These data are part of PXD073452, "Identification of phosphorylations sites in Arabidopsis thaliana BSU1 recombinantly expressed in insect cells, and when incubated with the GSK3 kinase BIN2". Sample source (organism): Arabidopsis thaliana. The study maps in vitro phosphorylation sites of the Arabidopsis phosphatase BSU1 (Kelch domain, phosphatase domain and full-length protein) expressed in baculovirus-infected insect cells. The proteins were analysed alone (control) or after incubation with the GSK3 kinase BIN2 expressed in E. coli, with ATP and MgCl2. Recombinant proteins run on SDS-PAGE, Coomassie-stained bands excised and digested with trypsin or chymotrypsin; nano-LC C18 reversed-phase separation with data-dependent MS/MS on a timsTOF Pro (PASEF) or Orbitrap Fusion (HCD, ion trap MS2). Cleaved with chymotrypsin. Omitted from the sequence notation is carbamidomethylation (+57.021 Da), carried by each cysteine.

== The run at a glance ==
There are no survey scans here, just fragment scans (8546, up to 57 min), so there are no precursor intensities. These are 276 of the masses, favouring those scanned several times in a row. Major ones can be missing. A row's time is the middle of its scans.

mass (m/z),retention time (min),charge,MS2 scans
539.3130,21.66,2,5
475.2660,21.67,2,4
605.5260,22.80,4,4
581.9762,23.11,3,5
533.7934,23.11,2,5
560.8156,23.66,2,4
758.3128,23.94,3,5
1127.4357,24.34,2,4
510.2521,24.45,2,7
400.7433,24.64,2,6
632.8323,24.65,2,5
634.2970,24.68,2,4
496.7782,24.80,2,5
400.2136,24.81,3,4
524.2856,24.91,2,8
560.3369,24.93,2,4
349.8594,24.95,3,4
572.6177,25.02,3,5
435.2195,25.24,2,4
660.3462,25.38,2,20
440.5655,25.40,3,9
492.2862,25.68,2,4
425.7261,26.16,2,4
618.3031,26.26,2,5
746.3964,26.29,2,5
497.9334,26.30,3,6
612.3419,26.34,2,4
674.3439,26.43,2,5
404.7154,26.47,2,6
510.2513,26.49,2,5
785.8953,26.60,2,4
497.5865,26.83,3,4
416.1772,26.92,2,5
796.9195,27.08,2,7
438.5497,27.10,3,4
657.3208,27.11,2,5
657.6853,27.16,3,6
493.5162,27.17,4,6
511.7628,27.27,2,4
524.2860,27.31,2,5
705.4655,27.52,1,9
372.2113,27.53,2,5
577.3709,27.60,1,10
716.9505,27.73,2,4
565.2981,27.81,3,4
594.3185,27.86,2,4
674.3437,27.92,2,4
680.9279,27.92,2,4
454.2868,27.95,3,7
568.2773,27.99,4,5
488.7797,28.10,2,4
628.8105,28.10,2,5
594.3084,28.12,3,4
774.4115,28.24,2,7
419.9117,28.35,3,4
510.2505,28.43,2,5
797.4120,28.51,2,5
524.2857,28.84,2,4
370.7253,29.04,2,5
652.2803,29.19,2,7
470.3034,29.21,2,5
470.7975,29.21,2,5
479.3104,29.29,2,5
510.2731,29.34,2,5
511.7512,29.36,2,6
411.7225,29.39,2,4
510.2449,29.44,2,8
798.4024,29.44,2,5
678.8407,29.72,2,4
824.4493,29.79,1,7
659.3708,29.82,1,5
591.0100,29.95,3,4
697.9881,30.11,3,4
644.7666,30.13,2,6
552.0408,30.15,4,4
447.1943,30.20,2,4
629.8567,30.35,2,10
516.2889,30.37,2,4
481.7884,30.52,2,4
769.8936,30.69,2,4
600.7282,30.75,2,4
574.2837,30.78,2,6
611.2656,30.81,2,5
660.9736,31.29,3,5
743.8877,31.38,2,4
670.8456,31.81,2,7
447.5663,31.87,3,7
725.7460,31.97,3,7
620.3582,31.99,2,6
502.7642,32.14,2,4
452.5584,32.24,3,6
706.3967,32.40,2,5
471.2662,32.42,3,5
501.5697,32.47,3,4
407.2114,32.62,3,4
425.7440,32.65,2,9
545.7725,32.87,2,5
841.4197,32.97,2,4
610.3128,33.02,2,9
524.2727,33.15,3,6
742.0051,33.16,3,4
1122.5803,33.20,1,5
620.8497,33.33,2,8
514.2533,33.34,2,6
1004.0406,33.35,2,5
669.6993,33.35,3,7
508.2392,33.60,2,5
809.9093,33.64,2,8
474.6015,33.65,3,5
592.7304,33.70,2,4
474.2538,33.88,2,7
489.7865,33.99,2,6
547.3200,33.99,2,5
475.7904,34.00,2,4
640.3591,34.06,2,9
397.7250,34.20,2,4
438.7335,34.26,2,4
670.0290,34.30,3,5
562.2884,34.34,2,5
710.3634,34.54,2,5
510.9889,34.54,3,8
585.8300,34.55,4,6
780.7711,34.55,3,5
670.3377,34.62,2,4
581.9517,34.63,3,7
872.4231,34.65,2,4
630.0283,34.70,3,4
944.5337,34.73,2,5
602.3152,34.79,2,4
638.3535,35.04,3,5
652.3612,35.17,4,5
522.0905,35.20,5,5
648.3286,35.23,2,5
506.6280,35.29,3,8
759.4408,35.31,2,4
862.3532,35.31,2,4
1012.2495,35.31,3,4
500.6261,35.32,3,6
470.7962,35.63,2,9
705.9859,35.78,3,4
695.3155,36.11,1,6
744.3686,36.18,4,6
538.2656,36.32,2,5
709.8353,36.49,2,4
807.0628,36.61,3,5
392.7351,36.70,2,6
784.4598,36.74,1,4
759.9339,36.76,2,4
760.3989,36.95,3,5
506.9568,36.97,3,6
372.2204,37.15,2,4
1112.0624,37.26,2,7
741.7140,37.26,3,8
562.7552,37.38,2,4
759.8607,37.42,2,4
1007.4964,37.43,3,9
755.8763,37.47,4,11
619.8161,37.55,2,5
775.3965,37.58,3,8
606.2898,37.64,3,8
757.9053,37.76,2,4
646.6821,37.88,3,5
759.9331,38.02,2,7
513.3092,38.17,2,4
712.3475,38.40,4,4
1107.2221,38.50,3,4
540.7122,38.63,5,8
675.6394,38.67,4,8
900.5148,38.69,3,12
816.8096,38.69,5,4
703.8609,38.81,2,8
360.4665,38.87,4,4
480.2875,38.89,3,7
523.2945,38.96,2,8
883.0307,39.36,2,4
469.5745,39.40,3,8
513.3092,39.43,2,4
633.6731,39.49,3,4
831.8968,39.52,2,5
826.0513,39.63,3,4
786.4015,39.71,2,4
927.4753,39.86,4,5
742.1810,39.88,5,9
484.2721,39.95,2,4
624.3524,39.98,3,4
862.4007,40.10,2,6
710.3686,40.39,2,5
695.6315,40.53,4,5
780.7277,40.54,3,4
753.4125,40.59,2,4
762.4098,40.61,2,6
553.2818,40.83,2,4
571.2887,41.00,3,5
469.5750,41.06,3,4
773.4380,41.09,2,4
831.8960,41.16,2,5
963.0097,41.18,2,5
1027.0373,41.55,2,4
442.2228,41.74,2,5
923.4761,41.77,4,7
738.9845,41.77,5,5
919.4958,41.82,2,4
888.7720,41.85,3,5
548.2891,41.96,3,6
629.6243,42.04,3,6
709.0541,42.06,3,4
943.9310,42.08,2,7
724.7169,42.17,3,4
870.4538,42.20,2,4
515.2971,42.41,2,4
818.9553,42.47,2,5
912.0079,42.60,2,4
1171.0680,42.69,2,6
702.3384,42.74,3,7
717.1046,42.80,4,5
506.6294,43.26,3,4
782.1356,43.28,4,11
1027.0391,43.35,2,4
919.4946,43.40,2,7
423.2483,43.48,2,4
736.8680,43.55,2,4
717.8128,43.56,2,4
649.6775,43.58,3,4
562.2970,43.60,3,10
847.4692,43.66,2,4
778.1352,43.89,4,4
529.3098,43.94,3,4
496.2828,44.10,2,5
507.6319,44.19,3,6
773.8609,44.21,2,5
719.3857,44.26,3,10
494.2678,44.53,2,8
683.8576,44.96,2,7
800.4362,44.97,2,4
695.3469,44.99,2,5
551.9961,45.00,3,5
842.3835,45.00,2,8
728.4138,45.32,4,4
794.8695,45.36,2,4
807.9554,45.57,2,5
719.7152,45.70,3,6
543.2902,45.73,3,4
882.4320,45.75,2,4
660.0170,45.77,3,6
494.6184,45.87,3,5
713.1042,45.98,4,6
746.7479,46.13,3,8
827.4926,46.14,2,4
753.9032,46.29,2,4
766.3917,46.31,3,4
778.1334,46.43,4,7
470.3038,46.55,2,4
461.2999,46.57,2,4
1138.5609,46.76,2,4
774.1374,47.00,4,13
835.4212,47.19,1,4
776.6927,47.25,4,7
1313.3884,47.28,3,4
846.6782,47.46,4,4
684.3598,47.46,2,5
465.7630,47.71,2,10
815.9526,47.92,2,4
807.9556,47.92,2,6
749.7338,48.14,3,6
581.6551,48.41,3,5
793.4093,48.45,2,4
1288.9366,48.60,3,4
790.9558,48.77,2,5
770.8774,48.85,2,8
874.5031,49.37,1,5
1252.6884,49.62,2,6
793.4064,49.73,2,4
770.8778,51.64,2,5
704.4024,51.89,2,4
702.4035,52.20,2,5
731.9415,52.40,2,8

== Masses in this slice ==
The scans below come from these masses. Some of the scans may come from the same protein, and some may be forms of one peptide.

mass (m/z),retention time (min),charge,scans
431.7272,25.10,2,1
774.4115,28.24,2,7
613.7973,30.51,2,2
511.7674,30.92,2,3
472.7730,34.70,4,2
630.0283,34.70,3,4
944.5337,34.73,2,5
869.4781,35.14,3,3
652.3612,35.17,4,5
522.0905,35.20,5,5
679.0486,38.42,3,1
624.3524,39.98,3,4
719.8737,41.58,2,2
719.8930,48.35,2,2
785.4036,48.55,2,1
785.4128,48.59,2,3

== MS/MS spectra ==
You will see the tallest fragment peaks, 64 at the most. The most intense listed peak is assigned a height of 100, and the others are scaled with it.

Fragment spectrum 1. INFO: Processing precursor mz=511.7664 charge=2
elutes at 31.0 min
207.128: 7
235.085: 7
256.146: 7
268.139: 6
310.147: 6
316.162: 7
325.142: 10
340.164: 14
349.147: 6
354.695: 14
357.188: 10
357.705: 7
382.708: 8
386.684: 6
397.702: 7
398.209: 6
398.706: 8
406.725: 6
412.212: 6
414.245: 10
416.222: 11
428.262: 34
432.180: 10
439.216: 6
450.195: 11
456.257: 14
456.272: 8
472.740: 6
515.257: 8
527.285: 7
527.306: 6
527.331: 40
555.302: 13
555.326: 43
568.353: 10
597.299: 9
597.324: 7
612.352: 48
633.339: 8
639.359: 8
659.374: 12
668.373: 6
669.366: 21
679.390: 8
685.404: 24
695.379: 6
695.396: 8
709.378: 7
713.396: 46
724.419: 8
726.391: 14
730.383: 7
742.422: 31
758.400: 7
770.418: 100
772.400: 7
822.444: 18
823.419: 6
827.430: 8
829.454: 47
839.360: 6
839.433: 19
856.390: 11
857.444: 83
Leading candidate: AERVVGTGSF - 99%
Source protein: Shaggy-related protein kinase eta (ASK7, Q39011) (or a close relative)
Fragment annotation: 340.16 [b3-NH3]; 357.19 [b3]; 428.26 [a4]; 450.20 [y5-H2O]; 456.26 [b4]; 527.33 [a5]; 555.33 [b5]; 612.35 [b6]; 685.40 [a7]; 695.38 [b7-H2O]; 713.40 [b7]; 742.42 [a8]; 770.42 [b8]; 822.44 [y8]; 829.45 [a9]; 839.43 [b9-H2O]; 857.44 [b9]

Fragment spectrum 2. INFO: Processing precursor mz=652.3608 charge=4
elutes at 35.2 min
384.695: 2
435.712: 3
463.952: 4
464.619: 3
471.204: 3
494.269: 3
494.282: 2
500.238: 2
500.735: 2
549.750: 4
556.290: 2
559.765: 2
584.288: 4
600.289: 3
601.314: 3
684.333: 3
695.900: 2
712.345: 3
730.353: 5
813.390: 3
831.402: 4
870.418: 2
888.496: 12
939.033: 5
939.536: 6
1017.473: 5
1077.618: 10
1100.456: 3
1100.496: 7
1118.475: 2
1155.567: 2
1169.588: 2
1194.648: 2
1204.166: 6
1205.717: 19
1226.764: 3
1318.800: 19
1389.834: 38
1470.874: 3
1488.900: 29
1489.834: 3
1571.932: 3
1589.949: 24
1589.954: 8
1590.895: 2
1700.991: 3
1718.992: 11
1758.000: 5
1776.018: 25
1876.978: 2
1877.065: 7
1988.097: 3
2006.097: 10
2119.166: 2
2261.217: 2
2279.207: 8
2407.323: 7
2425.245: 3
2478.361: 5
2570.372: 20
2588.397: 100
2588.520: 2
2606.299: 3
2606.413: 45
Leading candidate: QAKCLETGETVAIKKVLQDRRY - 99%
Source protein: Shaggy-related protein kinase eta (ASK7, Q39011) (or a close relative)
Fragment annotation: 435.71 [b8-H2O++]; 463.95 [y11+++]; 471.20 [b4-NH3]; 494.28 [y3]; 500.24 [b9-H2O++]; 500.74 [b9-H2O++ iso1]; 559.77 [b10++]; 584.29 [b5-NH3]; 600.29 [b11-H2O++]; 601.31 [b5]; 712.35 [b6-H2O]; 730.35 [b6]; 813.39 [b7-H2O]; 831.40 [b7]; 870.42 [b8-H2O]; 888.50 [y15++]; 939.03 [y16++]; 939.54 [y16++ iso1]; 1017.47 [b9]; 1077.62 [y8]; 1100.50 [b10-H2O]; 1204.17 [y20++]; 1205.72 [y9]; 1318.80 [y10]; 1389.83 [y11]; 1470.87 [y12-H2O]; 1488.90 [y12]; 1571.93 [y13-H2O]; 1589.95 [y13]; 1700.99 [y14-H2O]; 1718.99 [y14]; 1758.00 [y15-H2O]; 1776.02 [y15]; 1877.07 [y16]; 1988.10 [y17-H2O]; 2006.10 [y17]; 2119.17 [y18]; 2261.22 [y19-H2O]; 2279.21 [y19]; 2407.32 [y20]; 2478.36 [y21]; 2606.41 [precursor]

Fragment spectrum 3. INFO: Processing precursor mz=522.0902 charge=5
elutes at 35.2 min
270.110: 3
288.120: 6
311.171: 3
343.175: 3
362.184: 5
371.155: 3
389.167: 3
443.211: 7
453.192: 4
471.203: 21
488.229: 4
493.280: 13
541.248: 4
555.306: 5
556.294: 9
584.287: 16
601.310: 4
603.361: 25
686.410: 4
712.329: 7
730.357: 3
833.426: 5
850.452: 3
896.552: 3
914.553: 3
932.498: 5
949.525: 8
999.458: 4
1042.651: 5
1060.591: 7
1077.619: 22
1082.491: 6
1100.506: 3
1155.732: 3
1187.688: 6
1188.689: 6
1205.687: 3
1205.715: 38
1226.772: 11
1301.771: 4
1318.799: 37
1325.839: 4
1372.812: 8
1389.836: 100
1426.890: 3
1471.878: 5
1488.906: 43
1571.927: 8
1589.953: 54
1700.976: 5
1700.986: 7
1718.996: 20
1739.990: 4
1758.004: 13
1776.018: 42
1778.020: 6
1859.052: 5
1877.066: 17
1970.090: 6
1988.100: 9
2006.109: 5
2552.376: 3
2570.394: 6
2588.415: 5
The same neutral mass as scan 2, in a different charge state and at about the same time. Recurring here: scan 2's y10, y11, y12, y13, y14, y15, y16 and y17.
Leading candidate: QAKCLETGETVAIKKVLQDRRY - 99%
Source protein: Shaggy-related protein kinase eta (ASK7, Q39011) (or a close relative)
Fragment annotation: 270.11 [ETG-H2O internal]; 288.12 [ETG internal]; 311.17 [b3-NH3]; 389.17 [TGET internal]; 471.20 [b4-NH3]; 488.23 [b4]; 556.29 [QDRR internal]; 584.29 [b5-NH3]; 601.31 [b5]; 603.36 [y9++]; 686.41 [y11-H2O++]; 730.36 [b6]; 833.43 [y6-NH3]; 850.45 [y6]; 932.50 [y7-NH3]; 949.53 [y7]; 999.46 [b9-H2O]; 1060.59 [y8-NH3]; 1077.62 [y8]; 1100.51 [b10-H2O]; 1188.69 [y9-NH3]; 1205.72 [y9]; 1301.77 [y10-NH3]; 1318.80 [y10]; 1372.81 [y11-NH3]; 1389.84 [y11]; 1471.88 [y12-NH3]; 1488.91 [y12]; 1589.95 [y13]; 1700.98 [y14-H2O]; 1719.00 [y14]; 1758.00 [y15-H2O]; 1776.02 [y15]; 1859.05 [y16-H2O]; 1877.07 [y16]; 1988.10 [y17-H2O]; 2006.11 [y17]

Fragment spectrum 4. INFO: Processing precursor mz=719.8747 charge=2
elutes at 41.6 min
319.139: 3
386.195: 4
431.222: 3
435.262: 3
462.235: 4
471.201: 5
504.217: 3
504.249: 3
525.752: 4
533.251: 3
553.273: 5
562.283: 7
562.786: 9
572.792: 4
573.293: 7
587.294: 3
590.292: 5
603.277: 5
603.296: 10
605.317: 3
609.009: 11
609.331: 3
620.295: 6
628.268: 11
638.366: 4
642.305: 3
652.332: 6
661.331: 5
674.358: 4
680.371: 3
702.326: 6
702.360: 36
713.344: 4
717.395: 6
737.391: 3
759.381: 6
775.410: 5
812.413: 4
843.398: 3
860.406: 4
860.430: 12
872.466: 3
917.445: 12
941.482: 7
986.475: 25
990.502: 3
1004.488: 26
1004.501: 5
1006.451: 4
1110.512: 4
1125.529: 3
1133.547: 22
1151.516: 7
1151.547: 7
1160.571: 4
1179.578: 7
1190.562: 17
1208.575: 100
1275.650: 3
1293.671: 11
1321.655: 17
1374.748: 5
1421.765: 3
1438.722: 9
Leading candidate: M(+15.99)AERVVGTGSFGIV - 99%
Source protein: Shaggy-related protein kinase eta (ASK7, Q39011) (or a close relative)
Fragment annotation: 435.26 [y4]; 504.22 [b4]; 603.30 [b5]; 638.37 [b6-CH4SO]; 652.33 [b13-H2O++]; 661.33 [b13++]; 680.37 [y7]; 702.36 [b6]; 737.39 [y8]; 759.38 [b7]; 843.40 [b8-NH3]; 860.43 [b8]; 917.45 [b9]; 986.48 [b10-H2O]; 1004.49 [b10]; 1133.55 [b11-H2O]; 1151.55 [b11]; 1190.56 [b12-H2O]; 1208.58 [b12]; 1321.66 [b13]

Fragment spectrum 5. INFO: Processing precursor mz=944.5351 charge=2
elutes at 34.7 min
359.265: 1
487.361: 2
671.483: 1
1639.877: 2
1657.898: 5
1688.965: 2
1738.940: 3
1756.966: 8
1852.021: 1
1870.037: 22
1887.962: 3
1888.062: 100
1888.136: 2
Compared with scan 2, the neutral mass is about 718.36 Da lighter. Moved by the same mass: scan 2's y8 to 359.27 (y3 here), y9 to 487.36 (y4 here), y11 to 671.48 (y6 here), y20 to 1688.97 (y15 here).
Leading candidate: QAKCLETGETVAIKKVL - 90%
Source protein: Shaggy-related protein kinase eta (ASK7, Q39011) (or a close relative)
Fragment annotation: 359.27 [y3]; 487.36 [y4]; 671.48 [y6]; 1639.88 [b15-H2O]; 1657.90 [b15]; 1688.97 [y15]; 1756.97 [b16]; 1888.06 [precursor]

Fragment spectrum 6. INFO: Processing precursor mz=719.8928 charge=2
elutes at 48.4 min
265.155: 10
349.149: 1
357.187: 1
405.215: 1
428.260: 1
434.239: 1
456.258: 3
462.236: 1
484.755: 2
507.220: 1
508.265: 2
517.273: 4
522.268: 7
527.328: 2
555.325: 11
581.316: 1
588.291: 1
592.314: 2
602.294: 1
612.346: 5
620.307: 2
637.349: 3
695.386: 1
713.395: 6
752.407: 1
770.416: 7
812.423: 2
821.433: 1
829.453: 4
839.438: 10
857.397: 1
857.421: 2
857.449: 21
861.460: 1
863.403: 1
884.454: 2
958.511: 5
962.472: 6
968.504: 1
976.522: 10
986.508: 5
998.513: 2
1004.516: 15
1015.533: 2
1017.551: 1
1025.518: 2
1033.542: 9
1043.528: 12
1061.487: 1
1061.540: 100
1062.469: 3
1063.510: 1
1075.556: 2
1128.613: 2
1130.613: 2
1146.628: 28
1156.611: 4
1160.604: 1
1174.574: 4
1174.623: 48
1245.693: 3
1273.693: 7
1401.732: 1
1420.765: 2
Against scan 1, the neutral mass is about 416.25 Da heavier. Recurring here: that scan's b3, b4, b5, b6, b7, b8 and b9.
Leading candidate: AERVVGTGSFGIVF - 98%
Source protein: Shaggy-related protein kinase eta (ASK7, Q39011) (or a close relative)
Fragment annotation: 265.16 [y2]; 349.15 [GSFG internal]; 357.19 [b3]; 405.22 [SFGI internal]; 428.26 [a4]; 456.26 [b4]; 522.27 [b11-H2O++]; 527.33 [a5]; 555.33 [b5]; 612.35 [b6]; 637.35 [b13++]; 695.39 [b7-H2O]; 713.40 [b7]; 752.41 [b8-H2O]; 770.42 [b8]; 829.45 [a9]; 839.44 [b9-H2O]; 857.45 [b9]; 884.45 [y9]; 976.52 [a10]; 986.51 [b10-H2O]; 1004.52 [b10]; 1033.54 [a11]; 1043.53 [b11-H2O]; 1061.54 [b11]; 1146.63 [a12]; 1156.61 [b12-H2O]; 1174.62 [b12]; 1245.69 [a13]; 1273.69 [b13]

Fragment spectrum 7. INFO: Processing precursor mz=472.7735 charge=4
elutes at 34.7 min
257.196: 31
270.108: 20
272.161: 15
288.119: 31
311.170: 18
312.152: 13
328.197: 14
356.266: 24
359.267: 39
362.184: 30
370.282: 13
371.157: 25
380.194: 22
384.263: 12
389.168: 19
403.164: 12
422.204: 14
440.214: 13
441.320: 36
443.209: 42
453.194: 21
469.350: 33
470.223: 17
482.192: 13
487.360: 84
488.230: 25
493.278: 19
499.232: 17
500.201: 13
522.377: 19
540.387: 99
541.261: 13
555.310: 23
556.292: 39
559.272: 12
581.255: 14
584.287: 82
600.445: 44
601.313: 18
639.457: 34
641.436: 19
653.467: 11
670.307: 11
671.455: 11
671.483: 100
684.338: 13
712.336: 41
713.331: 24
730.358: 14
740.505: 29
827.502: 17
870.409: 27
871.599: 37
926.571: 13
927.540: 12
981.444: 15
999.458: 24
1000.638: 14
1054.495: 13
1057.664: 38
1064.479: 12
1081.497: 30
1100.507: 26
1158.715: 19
The same neutral mass as scan 5, at another charge and at about the same time. Shared peaks include scan 5's y3, y4 and y6.
Leading candidate: QAKCLETGETVAIKKVL - 99%
Source protein: Shaggy-related protein kinase eta (ASK7, Q39011) (or a close relative)
Fragment annotation: 257.20 [KK internal]; 270.11 [ETG-H2O internal]; 272.16 [TVA internal]; 288.12 [ETG internal]; 311.17 [b3-NH3]; 328.20 [b3]; 356.27 [KKV internal]; 359.27 [y3]; 370.28 [IKK internal]; 389.17 [TGET internal]; 403.16 [CLE internal]; 441.32 [AIKK internal]; 469.35 [y4-H2O]; 470.22 [b4-H2O]; 487.36 [y4]; 488.23 [b4]; 584.29 [b5-NH3]; 600.45 [y5]; 601.31 [b5]; 671.48 [y6]; 713.33 [b6-NH3]; 730.36 [b6]; 870.41 [b8-H2O]; 871.60 [y8]; 999.46 [b9-H2O]; 1000.64 [y9]; 1057.66 [y10]; 1100.51 [b10-H2O]; 1158.72 [y11]

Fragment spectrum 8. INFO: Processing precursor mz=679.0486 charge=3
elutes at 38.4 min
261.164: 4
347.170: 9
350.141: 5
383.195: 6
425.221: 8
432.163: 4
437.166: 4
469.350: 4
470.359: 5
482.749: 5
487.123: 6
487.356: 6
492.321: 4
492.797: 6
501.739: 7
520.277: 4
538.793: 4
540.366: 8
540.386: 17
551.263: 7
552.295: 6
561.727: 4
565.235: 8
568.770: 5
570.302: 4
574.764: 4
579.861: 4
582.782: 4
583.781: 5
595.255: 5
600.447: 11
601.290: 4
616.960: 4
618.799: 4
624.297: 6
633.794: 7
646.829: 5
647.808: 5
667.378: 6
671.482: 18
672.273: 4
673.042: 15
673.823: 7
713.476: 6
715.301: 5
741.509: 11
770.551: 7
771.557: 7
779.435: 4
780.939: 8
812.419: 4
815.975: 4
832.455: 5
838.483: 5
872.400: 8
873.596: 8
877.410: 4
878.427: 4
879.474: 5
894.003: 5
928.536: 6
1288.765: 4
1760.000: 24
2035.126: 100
Against scan 7, the neutral mass is about 147.06 Da heavier. Recurring here: scan 7's y4, y5 and y6. Shifted by that mass: scan 7's b6 to 877.41 (b7 here).
Leading candidate: FQAKCLETGETVAIKKVL - 99%
Source protein: Shaggy-related protein kinase eta (ASK7, Q39011) (or a close relative)
Fragment annotation: 347.17 [b3]; 469.35 [y4-H2O]; 487.36 [y4]; 579.86 [y11++]; 582.78 [b10++]; 600.45 [y5]; 624.30 [b11-H2O++]; 671.48 [y6]; 673.04 [precursor-H2O+++]; 673.82 [b12-H2O++]; 770.55 [y7]; 771.56 [y7 iso1]; 780.94 [y14++]; 877.41 [b7]; 1760.00 [y16]; 2035.13 [precursor]

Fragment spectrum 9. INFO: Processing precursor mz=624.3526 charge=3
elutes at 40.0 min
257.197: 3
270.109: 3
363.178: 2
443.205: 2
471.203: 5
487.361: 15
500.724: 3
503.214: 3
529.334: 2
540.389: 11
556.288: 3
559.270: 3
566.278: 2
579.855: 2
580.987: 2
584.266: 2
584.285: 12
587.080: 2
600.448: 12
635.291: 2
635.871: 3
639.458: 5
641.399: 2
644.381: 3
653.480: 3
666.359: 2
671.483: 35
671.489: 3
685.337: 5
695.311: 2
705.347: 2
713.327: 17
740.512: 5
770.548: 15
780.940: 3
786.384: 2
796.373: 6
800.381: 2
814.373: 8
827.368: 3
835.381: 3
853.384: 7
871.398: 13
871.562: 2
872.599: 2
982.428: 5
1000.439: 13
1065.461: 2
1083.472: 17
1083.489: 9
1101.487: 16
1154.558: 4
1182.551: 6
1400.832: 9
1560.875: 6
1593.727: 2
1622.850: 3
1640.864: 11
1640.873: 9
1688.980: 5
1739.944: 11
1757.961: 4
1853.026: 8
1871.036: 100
Compared with scan 5, the neutral mass is about 17.02 Da lighter. The peaks in common include that scan's y4, y6 and y15. Moved by the same mass: that scan's b15 to 1640.86, b16 to 1739.94.
Leading candidate: (-17.03)-QAKCLETGETVAIKKVL - 99%
Source protein: Shaggy-related protein kinase eta (ASK7, Q39011) (or a close relative)
Fragment annotation: 257.20 [KK internal]; 443.21 [a4]; 471.20 [b4]; 487.36 [y4]; 500.72 [b9++]; 529.33 [y10++]; 556.29 [a5]; 566.28 [b5-H2O]; 579.86 [y11++]; 584.29 [b5]; 600.45 [y5]; 635.87 [y12-NH3++]; 644.38 [y12++]; 671.48 [y6]; 685.34 [a6]; 695.31 [b6-H2O]; 713.33 [b6]; 770.55 [y7]; 780.94 [y14++]; 786.38 [a7]; 796.37 [b7-H2O]; 814.37 [b7]; 853.38 [b8-H2O]; 871.40 [b8]; 982.43 [b9-H2O]; 1000.44 [b9]; 1083.47 [b10-H2O]; 1101.49 [b10]; 1182.55 [b11-H2O]; 1400.83 [y13]; 1560.88 [y14]; 1622.85 [b15-H2O]; 1640.86 [b15]; 1688.98 [y15]; 1739.94 [b16]; 1871.04 [precursor]

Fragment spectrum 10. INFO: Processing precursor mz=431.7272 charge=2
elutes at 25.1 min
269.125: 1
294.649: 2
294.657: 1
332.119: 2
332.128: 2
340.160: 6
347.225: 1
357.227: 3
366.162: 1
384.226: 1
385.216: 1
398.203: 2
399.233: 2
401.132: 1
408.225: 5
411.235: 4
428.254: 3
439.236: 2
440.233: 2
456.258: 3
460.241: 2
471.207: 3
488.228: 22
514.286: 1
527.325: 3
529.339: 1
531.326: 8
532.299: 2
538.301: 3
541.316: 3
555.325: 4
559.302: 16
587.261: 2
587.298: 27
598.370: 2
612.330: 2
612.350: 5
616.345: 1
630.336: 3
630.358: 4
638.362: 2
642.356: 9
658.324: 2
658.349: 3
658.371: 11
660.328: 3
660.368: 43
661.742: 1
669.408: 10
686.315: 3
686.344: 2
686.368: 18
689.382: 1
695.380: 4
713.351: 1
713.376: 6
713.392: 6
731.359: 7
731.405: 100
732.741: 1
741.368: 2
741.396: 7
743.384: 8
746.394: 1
Leading candidate: MAERVVGT - 99%
Source protein: Shaggy-related protein kinase eta (ASK7, Q39011) (or a close relative)
Fragment annotation: 332.13 [b3]; 456.26 [AERV internal]; 471.21 [b4-NH3]; 488.23 [b4]; 531.33 [y5]; 559.30 [a5]; 587.30 [b5]; 642.36 [y6-H2O]; 658.37 [a6]; 660.37 [y6]; 686.37 [b6]; 713.39 [y7-H2O]; 731.41 [y7]; 743.38 [b7]

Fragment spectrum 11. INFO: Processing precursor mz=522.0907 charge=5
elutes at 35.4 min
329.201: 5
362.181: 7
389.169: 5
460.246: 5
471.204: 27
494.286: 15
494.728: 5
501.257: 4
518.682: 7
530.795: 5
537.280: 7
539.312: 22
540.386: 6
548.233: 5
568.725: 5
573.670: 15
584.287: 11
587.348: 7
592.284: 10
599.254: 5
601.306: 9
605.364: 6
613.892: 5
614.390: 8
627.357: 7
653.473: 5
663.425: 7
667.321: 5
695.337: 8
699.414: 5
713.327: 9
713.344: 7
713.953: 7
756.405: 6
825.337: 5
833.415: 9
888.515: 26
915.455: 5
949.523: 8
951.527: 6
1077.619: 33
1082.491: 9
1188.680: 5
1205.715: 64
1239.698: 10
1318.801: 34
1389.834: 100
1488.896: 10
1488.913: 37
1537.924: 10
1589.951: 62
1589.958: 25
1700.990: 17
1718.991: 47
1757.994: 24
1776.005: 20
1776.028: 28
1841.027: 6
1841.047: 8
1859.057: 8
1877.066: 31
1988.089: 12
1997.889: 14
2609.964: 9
Same precursor as scan 3 and at about the same time. Recurring here: that scan's y9, y10, y11, y12, y13, y14, y15 and y16.
Leading candidate: QAKCLETGETVAIKKVLQDRRY - 99%
Source protein: Shaggy-related protein kinase eta (ASK7, Q39011) (or a close relative)
Fragment annotation: 389.17 [TGET internal]; 471.20 [b4-NH3]; 494.29 [y3]; 518.68 [precursor-NH3^5]; 530.80 [y8-NH3++]; 539.31 [y8++]; 573.67 [y14+++]; 584.29 [b5-NH3]; 592.28 [y4-NH3]; 713.33 [b6-NH3]; 756.41 [b14-H2O++]; 888.52 [y15++]; 949.52 [y7]; 1077.62 [y8]; 1188.68 [y9-NH3]; 1205.72 [y9]; 1318.80 [y10]; 1389.83 [y11]; 1488.90 [y12]; 1589.95 [y13]; 1700.99 [y14-H2O]; 1718.99 [y14]; 1757.99 [y15-H2O]; 1776.01 [y15]; 1859.06 [y16-H2O]; 1877.07 [y16]; 1988.09 [y17-H2O]

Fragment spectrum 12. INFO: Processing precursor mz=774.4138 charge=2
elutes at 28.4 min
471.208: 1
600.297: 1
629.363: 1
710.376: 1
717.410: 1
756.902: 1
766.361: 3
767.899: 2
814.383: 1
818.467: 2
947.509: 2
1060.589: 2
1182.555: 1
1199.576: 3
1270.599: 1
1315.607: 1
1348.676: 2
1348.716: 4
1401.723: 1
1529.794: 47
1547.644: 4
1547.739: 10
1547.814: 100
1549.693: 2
Relative to scan 2, this peptide measures about 1058.60 Da lighter. Moved by the same mass: scan 2's y15 to 717.41 (y7 here), y16 to 818.47 (y8 here), y17 to 947.51 (y9 here), y18 to 1060.59 (y10 here), y20 to 1348.72 (y12 here).
Leading candidate: QAKCLETGETVAIK - 90%
Source protein: Shaggy-related protein kinase eta (ASK7, Q39011) (or a close relative)
Fragment annotation: 471.21 [b4-NH3]; 600.30 [b11-H2O++]; 710.38 [y13++]; 717.41 [y7]; 814.38 [b7-NH3]; 818.47 [y8]; 947.51 [y9]; 1060.59 [y10]; 1199.58 [b11-H2O]; 1270.60 [b12-H2O]; 1348.72 [y12]; 1401.72 [b13]; 1547.81 [precursor]

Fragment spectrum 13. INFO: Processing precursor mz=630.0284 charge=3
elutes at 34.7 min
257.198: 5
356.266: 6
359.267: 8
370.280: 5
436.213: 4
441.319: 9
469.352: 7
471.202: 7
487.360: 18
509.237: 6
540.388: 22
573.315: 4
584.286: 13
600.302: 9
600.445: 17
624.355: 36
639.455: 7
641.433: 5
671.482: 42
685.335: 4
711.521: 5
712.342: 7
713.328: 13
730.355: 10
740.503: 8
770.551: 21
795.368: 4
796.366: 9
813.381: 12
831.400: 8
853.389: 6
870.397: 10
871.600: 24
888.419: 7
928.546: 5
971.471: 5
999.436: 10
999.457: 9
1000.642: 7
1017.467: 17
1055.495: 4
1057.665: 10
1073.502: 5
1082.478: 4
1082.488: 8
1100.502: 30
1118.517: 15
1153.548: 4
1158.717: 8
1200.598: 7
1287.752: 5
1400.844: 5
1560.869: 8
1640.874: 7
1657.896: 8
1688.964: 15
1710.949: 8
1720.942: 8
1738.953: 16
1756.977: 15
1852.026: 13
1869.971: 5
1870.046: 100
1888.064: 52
The same neutral mass as scan 7, at another charge and at about the same time. Shared peaks include scan 7's y3, y4, y5, y6, y8, y9, y10 and y11.
Leading candidate: QAKCLETGETVAIKKVL - 99%
Source protein: Shaggy-related protein kinase eta (ASK7, Q39011) (or a close relative)
Fragment annotation: 257.20 [KK internal]; 356.27 [KKV internal]; 359.27 [y3]; 370.28 [IKK internal]; 441.32 [AIKK internal]; 469.35 [y4-H2O]; 471.20 [b4-NH3]; 487.36 [y4]; 509.24 [b9++]; 584.29 [b5-NH3]; 600.45 [y5]; 624.36 [precursor-NH3+++]; 671.48 [y6]; 712.34 [b6-H2O]; 713.33 [b6-NH3]; 730.36 [b6]; 770.55 [y7]; 831.40 [b7]; 871.60 [y8]; 888.42 [b8]; 999.46 [b9-H2O]; 1000.64 [y9]; 1017.47 [b9]; 1057.67 [y10]; 1100.50 [b10-H2O]; 1118.52 [b10]; 1158.72 [y11]; 1287.75 [y12]; 1400.84 [y13]; 1560.87 [y14]; 1640.87 [b15-NH3]; 1657.90 [b15]; 1688.96 [y15]; 1738.95 [b16-H2O]; 1756.98 [b16]; 1888.06 [precursor]

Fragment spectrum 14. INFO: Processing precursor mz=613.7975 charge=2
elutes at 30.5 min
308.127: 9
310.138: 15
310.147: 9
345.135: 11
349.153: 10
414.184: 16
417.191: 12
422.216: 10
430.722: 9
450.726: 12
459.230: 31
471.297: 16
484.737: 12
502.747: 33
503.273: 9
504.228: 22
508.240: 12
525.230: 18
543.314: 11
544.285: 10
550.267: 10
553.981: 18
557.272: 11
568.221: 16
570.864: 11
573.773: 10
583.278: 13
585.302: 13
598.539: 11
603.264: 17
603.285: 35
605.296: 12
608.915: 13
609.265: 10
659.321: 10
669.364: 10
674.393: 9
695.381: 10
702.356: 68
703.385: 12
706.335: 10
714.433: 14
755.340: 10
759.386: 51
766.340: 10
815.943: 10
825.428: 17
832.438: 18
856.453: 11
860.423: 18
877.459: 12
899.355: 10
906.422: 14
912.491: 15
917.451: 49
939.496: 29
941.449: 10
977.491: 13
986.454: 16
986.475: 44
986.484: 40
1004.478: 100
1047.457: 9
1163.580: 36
Compared with scan 4, this peptide measures about 212.15 Da lighter. Shared peaks include that scan's b4, b5, b6, b7, b8, b9 and b10. Moved by the same mass: that scan's y8 to 525.23 (y6 here).
Leading candidate: M(+15.99)AERVVGTGSFG - 99%
Source protein: Shaggy-related protein kinase eta (ASK7, Q39011) (or a close relative)
Fragment annotation: 310.14 [y3]; 349.15 [y4-H2O]; 430.72 [b8++]; 459.23 [b9++]; 502.75 [b10++]; 504.23 [b4]; 525.23 [y6]; 603.29 [b5]; 695.38 [b7-CH4SO]; 702.36 [b6]; 759.39 [b7]; 832.44 [a8]; 860.42 [b8]; 917.45 [b9]; 986.48 [b10-H2O]; 1004.48 [b10]

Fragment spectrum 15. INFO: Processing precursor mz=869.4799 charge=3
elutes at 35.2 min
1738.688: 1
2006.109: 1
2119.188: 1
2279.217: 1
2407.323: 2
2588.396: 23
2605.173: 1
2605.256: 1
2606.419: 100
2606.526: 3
Same neutral mass as scan 2, at another charge and at about the same time. Recurring here: that scan's y17, y18, y19 and y20.
Leading candidate: QAKCLETGETVAIKKVLQDRRY - 60%
Source protein: Shaggy-related protein kinase eta (ASK7, Q39011) (or a close relative), if the peptide is right
Fragment annotation: 2006.11 [y17]; 2119.19 [y18]; 2279.22 [y19]; 2407.32 [y20]; 2606.42 [precursor]

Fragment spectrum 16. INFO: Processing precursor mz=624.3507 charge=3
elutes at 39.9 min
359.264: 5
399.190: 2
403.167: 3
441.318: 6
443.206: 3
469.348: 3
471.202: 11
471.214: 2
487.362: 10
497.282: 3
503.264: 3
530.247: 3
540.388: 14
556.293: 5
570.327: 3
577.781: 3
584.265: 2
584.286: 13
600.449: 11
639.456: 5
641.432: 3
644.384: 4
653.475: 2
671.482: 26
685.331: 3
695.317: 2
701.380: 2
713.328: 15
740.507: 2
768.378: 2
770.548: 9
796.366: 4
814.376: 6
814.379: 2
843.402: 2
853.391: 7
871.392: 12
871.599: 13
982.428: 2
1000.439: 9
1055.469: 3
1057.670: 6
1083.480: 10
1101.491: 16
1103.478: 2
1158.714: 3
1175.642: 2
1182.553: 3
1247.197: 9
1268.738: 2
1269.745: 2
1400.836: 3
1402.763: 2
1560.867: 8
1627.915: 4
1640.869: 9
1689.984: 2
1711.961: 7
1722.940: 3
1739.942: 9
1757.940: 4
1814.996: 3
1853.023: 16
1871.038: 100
The same precursor as scan 9 and at about the same time. Shared peaks include scan 9's b16, y4, y5, y6, y7, y12++, y13 and y14.
Leading candidate: (-17.03)-QAKCLETGETVAIKKVL - 99%
Source protein: Shaggy-related protein kinase eta (ASK7, Q39011) (or a close relative)
Fragment annotation: 359.26 [y3]; 403.17 [CLE internal]; 441.32 [AIKK internal]; 443.21 [a4]; 469.35 [y4-H2O]; 471.20 [b4]; 487.36 [y4]; 556.29 [a5]; 584.29 [b5]; 600.45 [y5]; 644.38 [y12++]; 671.48 [y6]; 685.33 [a6]; 695.32 [b6-H2O]; 713.33 [b6]; 770.55 [y7]; 796.37 [b7-H2O]; 814.38 [b7]; 843.40 [a8]; 853.39 [b8-H2O]; 871.39 [b8]; 871.60 [y8]; 982.43 [b9-H2O]; 1000.44 [b9]; 1057.67 [y10]; 1083.48 [b10-H2O]; 1101.49 [b10]; 1158.71 [y11]; 1182.55 [b11-H2O]; 1269.75 [y12-H2O]; 1400.84 [y13]; 1560.87 [y14]; 1640.87 [b15]; 1739.94 [b16]; 1871.04 [precursor]

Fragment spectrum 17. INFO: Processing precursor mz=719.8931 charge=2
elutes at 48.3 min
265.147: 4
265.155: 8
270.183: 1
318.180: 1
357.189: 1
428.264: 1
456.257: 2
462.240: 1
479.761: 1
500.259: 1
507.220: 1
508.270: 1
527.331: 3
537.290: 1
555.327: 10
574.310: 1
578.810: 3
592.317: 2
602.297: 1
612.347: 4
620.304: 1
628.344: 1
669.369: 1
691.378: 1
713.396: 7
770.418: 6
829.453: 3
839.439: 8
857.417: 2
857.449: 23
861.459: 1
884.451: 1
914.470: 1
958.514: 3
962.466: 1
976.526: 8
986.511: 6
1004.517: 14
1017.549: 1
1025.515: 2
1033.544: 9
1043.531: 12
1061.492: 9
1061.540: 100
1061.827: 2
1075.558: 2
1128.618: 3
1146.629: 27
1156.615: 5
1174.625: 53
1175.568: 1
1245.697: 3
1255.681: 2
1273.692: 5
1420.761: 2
Same precursor as scan 6 and at about the same time. The peaks in common include scan 6's b8, b9, b10, b11, b12, b13, y2 and y9.
Leading candidate: AERVVGTGSFGIVF - 98%
Source protein: Shaggy-related protein kinase eta (ASK7, Q39011) (or a close relative)
Fragment annotation: 265.16 [y2]; 270.18 [GIV internal]; 318.18 [FGI internal]; 357.19 [b3]; 428.26 [a4]; 456.26 [b4]; 527.33 [a5]; 555.33 [b5]; 578.81 [b12-H2O++]; 612.35 [b6]; 628.34 [b13-H2O++]; 713.40 [b7]; 770.42 [b8]; 829.45 [a9]; 839.44 [b9-H2O]; 857.45 [b9]; 884.45 [y9]; 976.53 [a10]; 986.51 [b10-H2O]; 1004.52 [b10]; 1033.54 [a11]; 1043.53 [b11-H2O]; 1061.54 [b11]; 1146.63 [a12]; 1156.62 [b12-H2O]; 1174.63 [b12]; 1245.70 [a13]; 1255.68 [b13-H2O]; 1273.69 [b13]

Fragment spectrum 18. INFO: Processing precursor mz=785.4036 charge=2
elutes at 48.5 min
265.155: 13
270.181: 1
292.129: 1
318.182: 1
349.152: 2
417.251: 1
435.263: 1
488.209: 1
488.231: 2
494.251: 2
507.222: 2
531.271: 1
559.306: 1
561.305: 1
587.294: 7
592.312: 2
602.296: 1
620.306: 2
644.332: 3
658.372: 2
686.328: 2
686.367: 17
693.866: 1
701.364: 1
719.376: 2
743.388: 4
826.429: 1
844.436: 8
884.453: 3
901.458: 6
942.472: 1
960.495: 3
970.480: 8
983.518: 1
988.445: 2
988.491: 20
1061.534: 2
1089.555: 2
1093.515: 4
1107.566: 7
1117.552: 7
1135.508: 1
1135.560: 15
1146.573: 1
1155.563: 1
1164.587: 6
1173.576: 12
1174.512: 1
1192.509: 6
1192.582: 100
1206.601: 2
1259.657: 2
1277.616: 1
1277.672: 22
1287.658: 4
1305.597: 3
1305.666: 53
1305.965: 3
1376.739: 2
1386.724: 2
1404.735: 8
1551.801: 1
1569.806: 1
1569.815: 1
Compared with scan 17, this peptide measures about 131.02 Da heavier. The peaks in common include that scan's y2 and y9. Shifted by that mass: scan 17's b7 to 844.44 (b8 here), b8 to 901.46 (b9 here), b9 to 988.49 (b10 here), b10 to 1135.56 (b11 here), b11 to 1192.58 (b12 here).
Leading candidate: MAERVVGTGSFGIVF - 90%
Source protein: Shaggy-related protein kinase eta (ASK7, Q39011) (or a close relative)
Fragment annotation: 265.16 [y2]; 270.18 [GIV internal]; 292.13 [GSF internal]; 318.18 [FGI internal]; 349.15 [GSFG internal]; 417.25 [y4-H2O]; 435.26 [y4]; 488.23 [b4]; 559.31 [a5]; 587.29 [b5]; 644.33 [b13-H2O++]; 658.37 [a6]; 686.37 [b6]; 693.87 [b14-H2O++]; 743.39 [b7]; 826.43 [b8-H2O]; 844.44 [b8]; 884.45 [y9]; 901.46 [b9]; 960.50 [a10]; 970.48 [b10-H2O]; 983.52 [y10]; 988.49 [b10]; 1107.57 [a11]; 1117.55 [b11-H2O]; 1135.56 [b11]; 1164.59 [a12]; 1192.58 [b12]; 1277.67 [a13]; 1287.66 [b13-H2O]; 1305.67 [b13]; 1376.74 [a14]; 1386.72 [b14-H2O]; 1404.74 [b14]; 1569.82 [precursor]

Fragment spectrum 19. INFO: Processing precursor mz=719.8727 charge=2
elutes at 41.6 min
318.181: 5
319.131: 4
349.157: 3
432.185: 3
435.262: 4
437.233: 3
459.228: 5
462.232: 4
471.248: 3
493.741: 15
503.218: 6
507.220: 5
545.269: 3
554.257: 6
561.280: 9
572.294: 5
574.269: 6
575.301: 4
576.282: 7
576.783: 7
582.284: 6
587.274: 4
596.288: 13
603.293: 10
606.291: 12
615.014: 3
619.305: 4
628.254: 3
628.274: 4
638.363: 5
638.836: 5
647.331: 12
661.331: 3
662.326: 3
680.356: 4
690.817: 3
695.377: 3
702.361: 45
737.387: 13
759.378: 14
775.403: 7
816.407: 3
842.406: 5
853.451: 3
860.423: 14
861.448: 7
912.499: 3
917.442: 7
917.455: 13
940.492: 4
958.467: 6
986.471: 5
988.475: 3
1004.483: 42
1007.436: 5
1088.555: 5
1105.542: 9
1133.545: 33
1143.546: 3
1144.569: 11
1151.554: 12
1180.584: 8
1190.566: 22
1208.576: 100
The same precursor as scan 4 and at about the same time. Recurring here: that scan's b9, b10, b11, b12, b13++, y4, y7 and y8.
Leading candidate: M(+15.99)AERVVGTGSFGIV - 99%
Source protein: Shaggy-related protein kinase eta (ASK7, Q39011) (or a close relative)
Fragment annotation: 318.18 [FGI internal]; 435.26 [y4]; 459.23 [b9++]; 493.74 [b10-H2O++]; 575.30 [a5]; 576.28 [b11++]; 576.78 [b11++ iso1]; 596.29 [b12-NH3++]; 603.29 [b5]; 638.36 [b6-CH4SO]; 661.33 [b13++]; 680.36 [y7]; 702.36 [b6]; 737.39 [y8]; 759.38 [b7]; 842.41 [b8-H2O]; 853.45 [b9-CH4SO]; 860.42 [b8]; 917.46 [b9]; 940.49 [b10-CH4SO]; 986.47 [b10-H2O]; 1004.48 [b10]; 1133.55 [b11-H2O]; 1144.57 [b12-CH4SO]; 1151.55 [b11]; 1180.58 [a12]; 1190.57 [b12-H2O]; 1208.58 [b12]

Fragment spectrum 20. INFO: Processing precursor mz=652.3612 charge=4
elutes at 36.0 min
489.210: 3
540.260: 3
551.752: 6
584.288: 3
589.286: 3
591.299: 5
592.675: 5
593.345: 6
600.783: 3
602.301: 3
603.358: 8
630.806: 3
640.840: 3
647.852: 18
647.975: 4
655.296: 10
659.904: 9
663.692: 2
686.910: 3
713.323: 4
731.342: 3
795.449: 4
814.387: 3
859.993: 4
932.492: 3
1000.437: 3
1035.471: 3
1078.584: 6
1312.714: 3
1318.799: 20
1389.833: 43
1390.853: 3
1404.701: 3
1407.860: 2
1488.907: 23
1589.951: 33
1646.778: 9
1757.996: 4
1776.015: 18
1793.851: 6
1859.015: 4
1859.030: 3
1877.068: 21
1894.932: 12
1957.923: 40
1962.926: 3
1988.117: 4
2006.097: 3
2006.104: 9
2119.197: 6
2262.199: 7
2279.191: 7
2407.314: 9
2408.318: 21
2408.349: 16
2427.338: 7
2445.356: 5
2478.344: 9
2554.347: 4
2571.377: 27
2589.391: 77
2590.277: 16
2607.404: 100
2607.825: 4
The same neutral mass as scan 3, in a different charge state. The peaks in common include that scan's y9++, y10, y11, y12, y13, y15, y16 and y17.
Leading candidate: QAKCLETGETVAIKKVLQDRRY - 99%
Source protein: Shaggy-related protein kinase eta (ASK7, Q39011) (or a close relative)
Fragment annotation: 584.29 [b5-NH3]; 591.30 [y4-H2O]; 592.68 [y15+++]; 600.78 [b11-NH3++]; 603.36 [y9++]; 647.85 [precursor-H2O++++]; 659.90 [y10++]; 686.91 [y11-NH3++]; 713.32 [b6-NH3]; 814.39 [b7-NH3]; 859.99 [y14++]; 932.49 [y7-NH3]; 1000.44 [b9-NH3]; 1318.80 [y10]; 1389.83 [y11]; 1488.91 [y12]; 1589.95 [y13]; 1758.00 [y15-H2O]; 1776.02 [y15]; 1859.03 [y16-H2O]; 1877.07 [y16]; 1988.12 [y17-H2O]; 2006.10 [y17]; 2119.20 [y18]; 2262.20 [y19-NH3]; 2279.19 [y19]; 2407.31 [y20]; 2408.32 [b21-NH3]; 2478.34 [y21]

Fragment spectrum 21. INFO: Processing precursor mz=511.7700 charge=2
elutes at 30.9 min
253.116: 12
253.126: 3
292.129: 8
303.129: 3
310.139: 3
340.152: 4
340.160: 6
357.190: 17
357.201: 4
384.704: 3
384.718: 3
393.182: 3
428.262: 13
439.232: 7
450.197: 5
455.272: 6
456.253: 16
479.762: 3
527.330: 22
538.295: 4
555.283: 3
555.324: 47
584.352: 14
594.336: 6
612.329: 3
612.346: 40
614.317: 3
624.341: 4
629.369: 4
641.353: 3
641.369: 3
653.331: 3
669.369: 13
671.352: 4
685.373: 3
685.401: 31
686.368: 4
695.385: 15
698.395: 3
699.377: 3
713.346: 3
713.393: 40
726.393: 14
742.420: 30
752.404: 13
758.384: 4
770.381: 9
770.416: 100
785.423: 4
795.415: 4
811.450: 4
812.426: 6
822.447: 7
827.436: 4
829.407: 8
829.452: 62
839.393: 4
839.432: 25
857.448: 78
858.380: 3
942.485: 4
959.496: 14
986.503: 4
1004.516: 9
Same precursor as scan 1 and at about the same time. Recurring here: scan 1's b3, b4, b5, b6, b7, b8, b9 and y8.
Leading candidate: AERVVGTGSF - 99%
Source protein: Shaggy-related protein kinase eta (ASK7, Q39011) (or a close relative)
Fragment annotation: 253.12 [y2]; 292.13 [y3-H2O]; 303.13 [GTGS internal]; 310.14 [y3]; 340.16 [b3-NH3]; 357.19 [b3]; 357.20 [b7++]; 428.26 [a4]; 439.23 [b4-NH3]; 450.20 [y5-H2O]; 456.25 [b4]; 527.33 [a5]; 538.30 [b5-NH3]; 555.32 [b5]; 584.35 [a6]; 594.34 [b6-H2O]; 612.35 [b6]; 685.40 [a7]; 695.39 [b7-H2O]; 713.39 [b7]; 742.42 [a8]; 752.40 [b8-H2O]; 770.42 [b8]; 822.45 [y8]; 829.45 [a9]; 839.43 [b9-H2O]; 857.45 [b9]

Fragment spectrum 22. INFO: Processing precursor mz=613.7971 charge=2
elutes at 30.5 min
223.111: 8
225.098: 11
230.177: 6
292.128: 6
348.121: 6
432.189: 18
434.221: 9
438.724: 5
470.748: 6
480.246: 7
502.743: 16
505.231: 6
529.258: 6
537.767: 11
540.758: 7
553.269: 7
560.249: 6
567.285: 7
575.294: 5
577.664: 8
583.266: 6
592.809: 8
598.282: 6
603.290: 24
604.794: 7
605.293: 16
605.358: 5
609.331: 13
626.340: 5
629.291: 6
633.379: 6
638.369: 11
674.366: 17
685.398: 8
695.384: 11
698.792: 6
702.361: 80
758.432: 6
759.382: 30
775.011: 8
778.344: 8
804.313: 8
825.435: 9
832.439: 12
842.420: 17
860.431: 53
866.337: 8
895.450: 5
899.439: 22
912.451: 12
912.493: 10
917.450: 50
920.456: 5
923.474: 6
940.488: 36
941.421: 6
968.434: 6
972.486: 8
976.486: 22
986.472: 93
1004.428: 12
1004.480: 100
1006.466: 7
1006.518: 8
Same precursor as scan 14 and at about the same time. The peaks in common include scan 14's b5, b6, b7, b8, b9, b10 and b10++.
Leading candidate: M(+15.99)AERVVGTGSFG - 99%
Source protein: Shaggy-related protein kinase eta (ASK7, Q39011) (or a close relative)
Fragment annotation: 223.11 [y2]; 292.13 [y3-H2O]; 348.12 [b3]; 502.74 [b10++]; 575.29 [a5]; 603.29 [b5]; 604.79 [precursor-H2O++]; 674.37 [a6]; 695.38 [b7-CH4SO]; 702.36 [b6]; 759.38 [b7]; 832.44 [a8]; 842.42 [b8-H2O]; 860.43 [b8]; 899.44 [b9-H2O]; 917.45 [b9]; 940.49 [b10-CH4SO]; 976.49 [a10]; 986.47 [b10-H2O]; 1004.48 [b10]

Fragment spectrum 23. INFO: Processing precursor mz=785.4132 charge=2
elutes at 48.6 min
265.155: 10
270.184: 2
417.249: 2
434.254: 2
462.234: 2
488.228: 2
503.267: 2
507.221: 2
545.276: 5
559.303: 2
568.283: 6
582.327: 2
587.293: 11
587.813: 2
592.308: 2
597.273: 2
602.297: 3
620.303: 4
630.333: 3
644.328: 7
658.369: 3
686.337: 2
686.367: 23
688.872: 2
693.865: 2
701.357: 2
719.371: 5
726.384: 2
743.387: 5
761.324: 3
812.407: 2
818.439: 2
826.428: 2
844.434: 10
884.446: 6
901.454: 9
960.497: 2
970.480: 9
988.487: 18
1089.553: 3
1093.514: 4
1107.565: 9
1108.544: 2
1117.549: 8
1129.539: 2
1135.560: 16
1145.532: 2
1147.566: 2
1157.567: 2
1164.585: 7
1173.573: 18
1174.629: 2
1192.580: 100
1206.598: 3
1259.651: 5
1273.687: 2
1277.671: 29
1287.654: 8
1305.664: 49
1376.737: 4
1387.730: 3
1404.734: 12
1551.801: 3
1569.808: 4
Same precursor as scan 18 and at about the same time. Recurring here: that scan's b9, b10, b11, b12, b13, b14, y2 and y9.
Leading candidate: MAERVVGTGSFGIVF - 99%
Source protein: Shaggy-related protein kinase eta (ASK7, Q39011) (or a close relative)
Fragment annotation: 265.16 [y2]; 270.18 [GIV internal]; 417.25 [y4-H2O]; 488.23 [b4]; 559.30 [a5]; 568.28 [b11++]; 582.33 [y5]; 587.29 [b5]; 644.33 [b13-H2O++]; 658.37 [a6]; 686.37 [b6]; 693.87 [b14-H2O++]; 726.38 [y7]; 743.39 [b7]; 826.43 [b8-H2O]; 844.43 [b8]; 884.45 [y9]; 901.45 [b9]; 960.50 [a10]; 970.48 [b10-H2O]; 988.49 [b10]; 1107.57 [a11]; 1117.55 [b11-H2O]; 1135.56 [b11]; 1164.59 [a12]; 1192.58 [b12]; 1277.67 [a13]; 1287.65 [b13-H2O]; 1305.66 [b13]; 1376.74 [a14]; 1404.73 [b14]; 1569.81 [precursor]

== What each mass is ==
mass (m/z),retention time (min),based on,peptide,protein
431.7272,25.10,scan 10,MAERVVGT,ASK7 (or a close relative)
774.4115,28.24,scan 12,QAKCLETGETVAIK,ASK7 (or a close relative)
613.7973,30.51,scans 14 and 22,M(+15.99)AERVVGTGSFG,ASK7 (or a close relative)
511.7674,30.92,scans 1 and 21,AERVVGTGSF,ASK7 (or a close relative)
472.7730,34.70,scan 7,QAKCLETGETVAIKKVL,ASK7 (or a close relative)
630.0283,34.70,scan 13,QAKCLETGETVAIKKVL,ASK7 (or a close relative)
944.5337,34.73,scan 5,QAKCLETGETVAIKKVL,ASK7 (or a close relative)
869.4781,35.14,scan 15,QAKCLETGETVAIKKVLQDRRY (uncertain),"ASK7 (or a close relative), if the peptide is right"
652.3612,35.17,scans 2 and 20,QAKCLETGETVAIKKVLQDRRY,ASK7 (or a close relative)
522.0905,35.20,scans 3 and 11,QAKCLETGETVAIKKVLQDRRY,ASK7 (or a close relative)
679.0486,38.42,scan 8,FQAKCLETGETVAIKKVL,ASK7 (or a close relative)
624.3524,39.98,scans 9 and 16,(-17.03)-QAKCLETGETVAIKKVL,ASK7 (or a close relative)
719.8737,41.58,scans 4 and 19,M(+15.99)AERVVGTGSFGIV,ASK7 (or a close relative)
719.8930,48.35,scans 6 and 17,AERVVGTGSFGIVF,ASK7 (or a close relative)
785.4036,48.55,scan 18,MAERVVGTGSFGIVF,ASK7 (or a close relative)
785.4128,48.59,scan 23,MAERVVGTGSFGIVF,ASK7 (or a close relative)

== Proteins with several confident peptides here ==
- Scans 1, 2, 3, 4, 5, 6, 7, 8, 9, 10, 11, 12, 13, 14, 16, 17, 18, 19, 20, 21, 22 and 23: 10 peptides of Shaggy-related protein kinase eta (ASK7, Q39011). These scans cover residues 41-77 of its 380 residues. Each could also come from a close relative. Scan 15 may belong here too.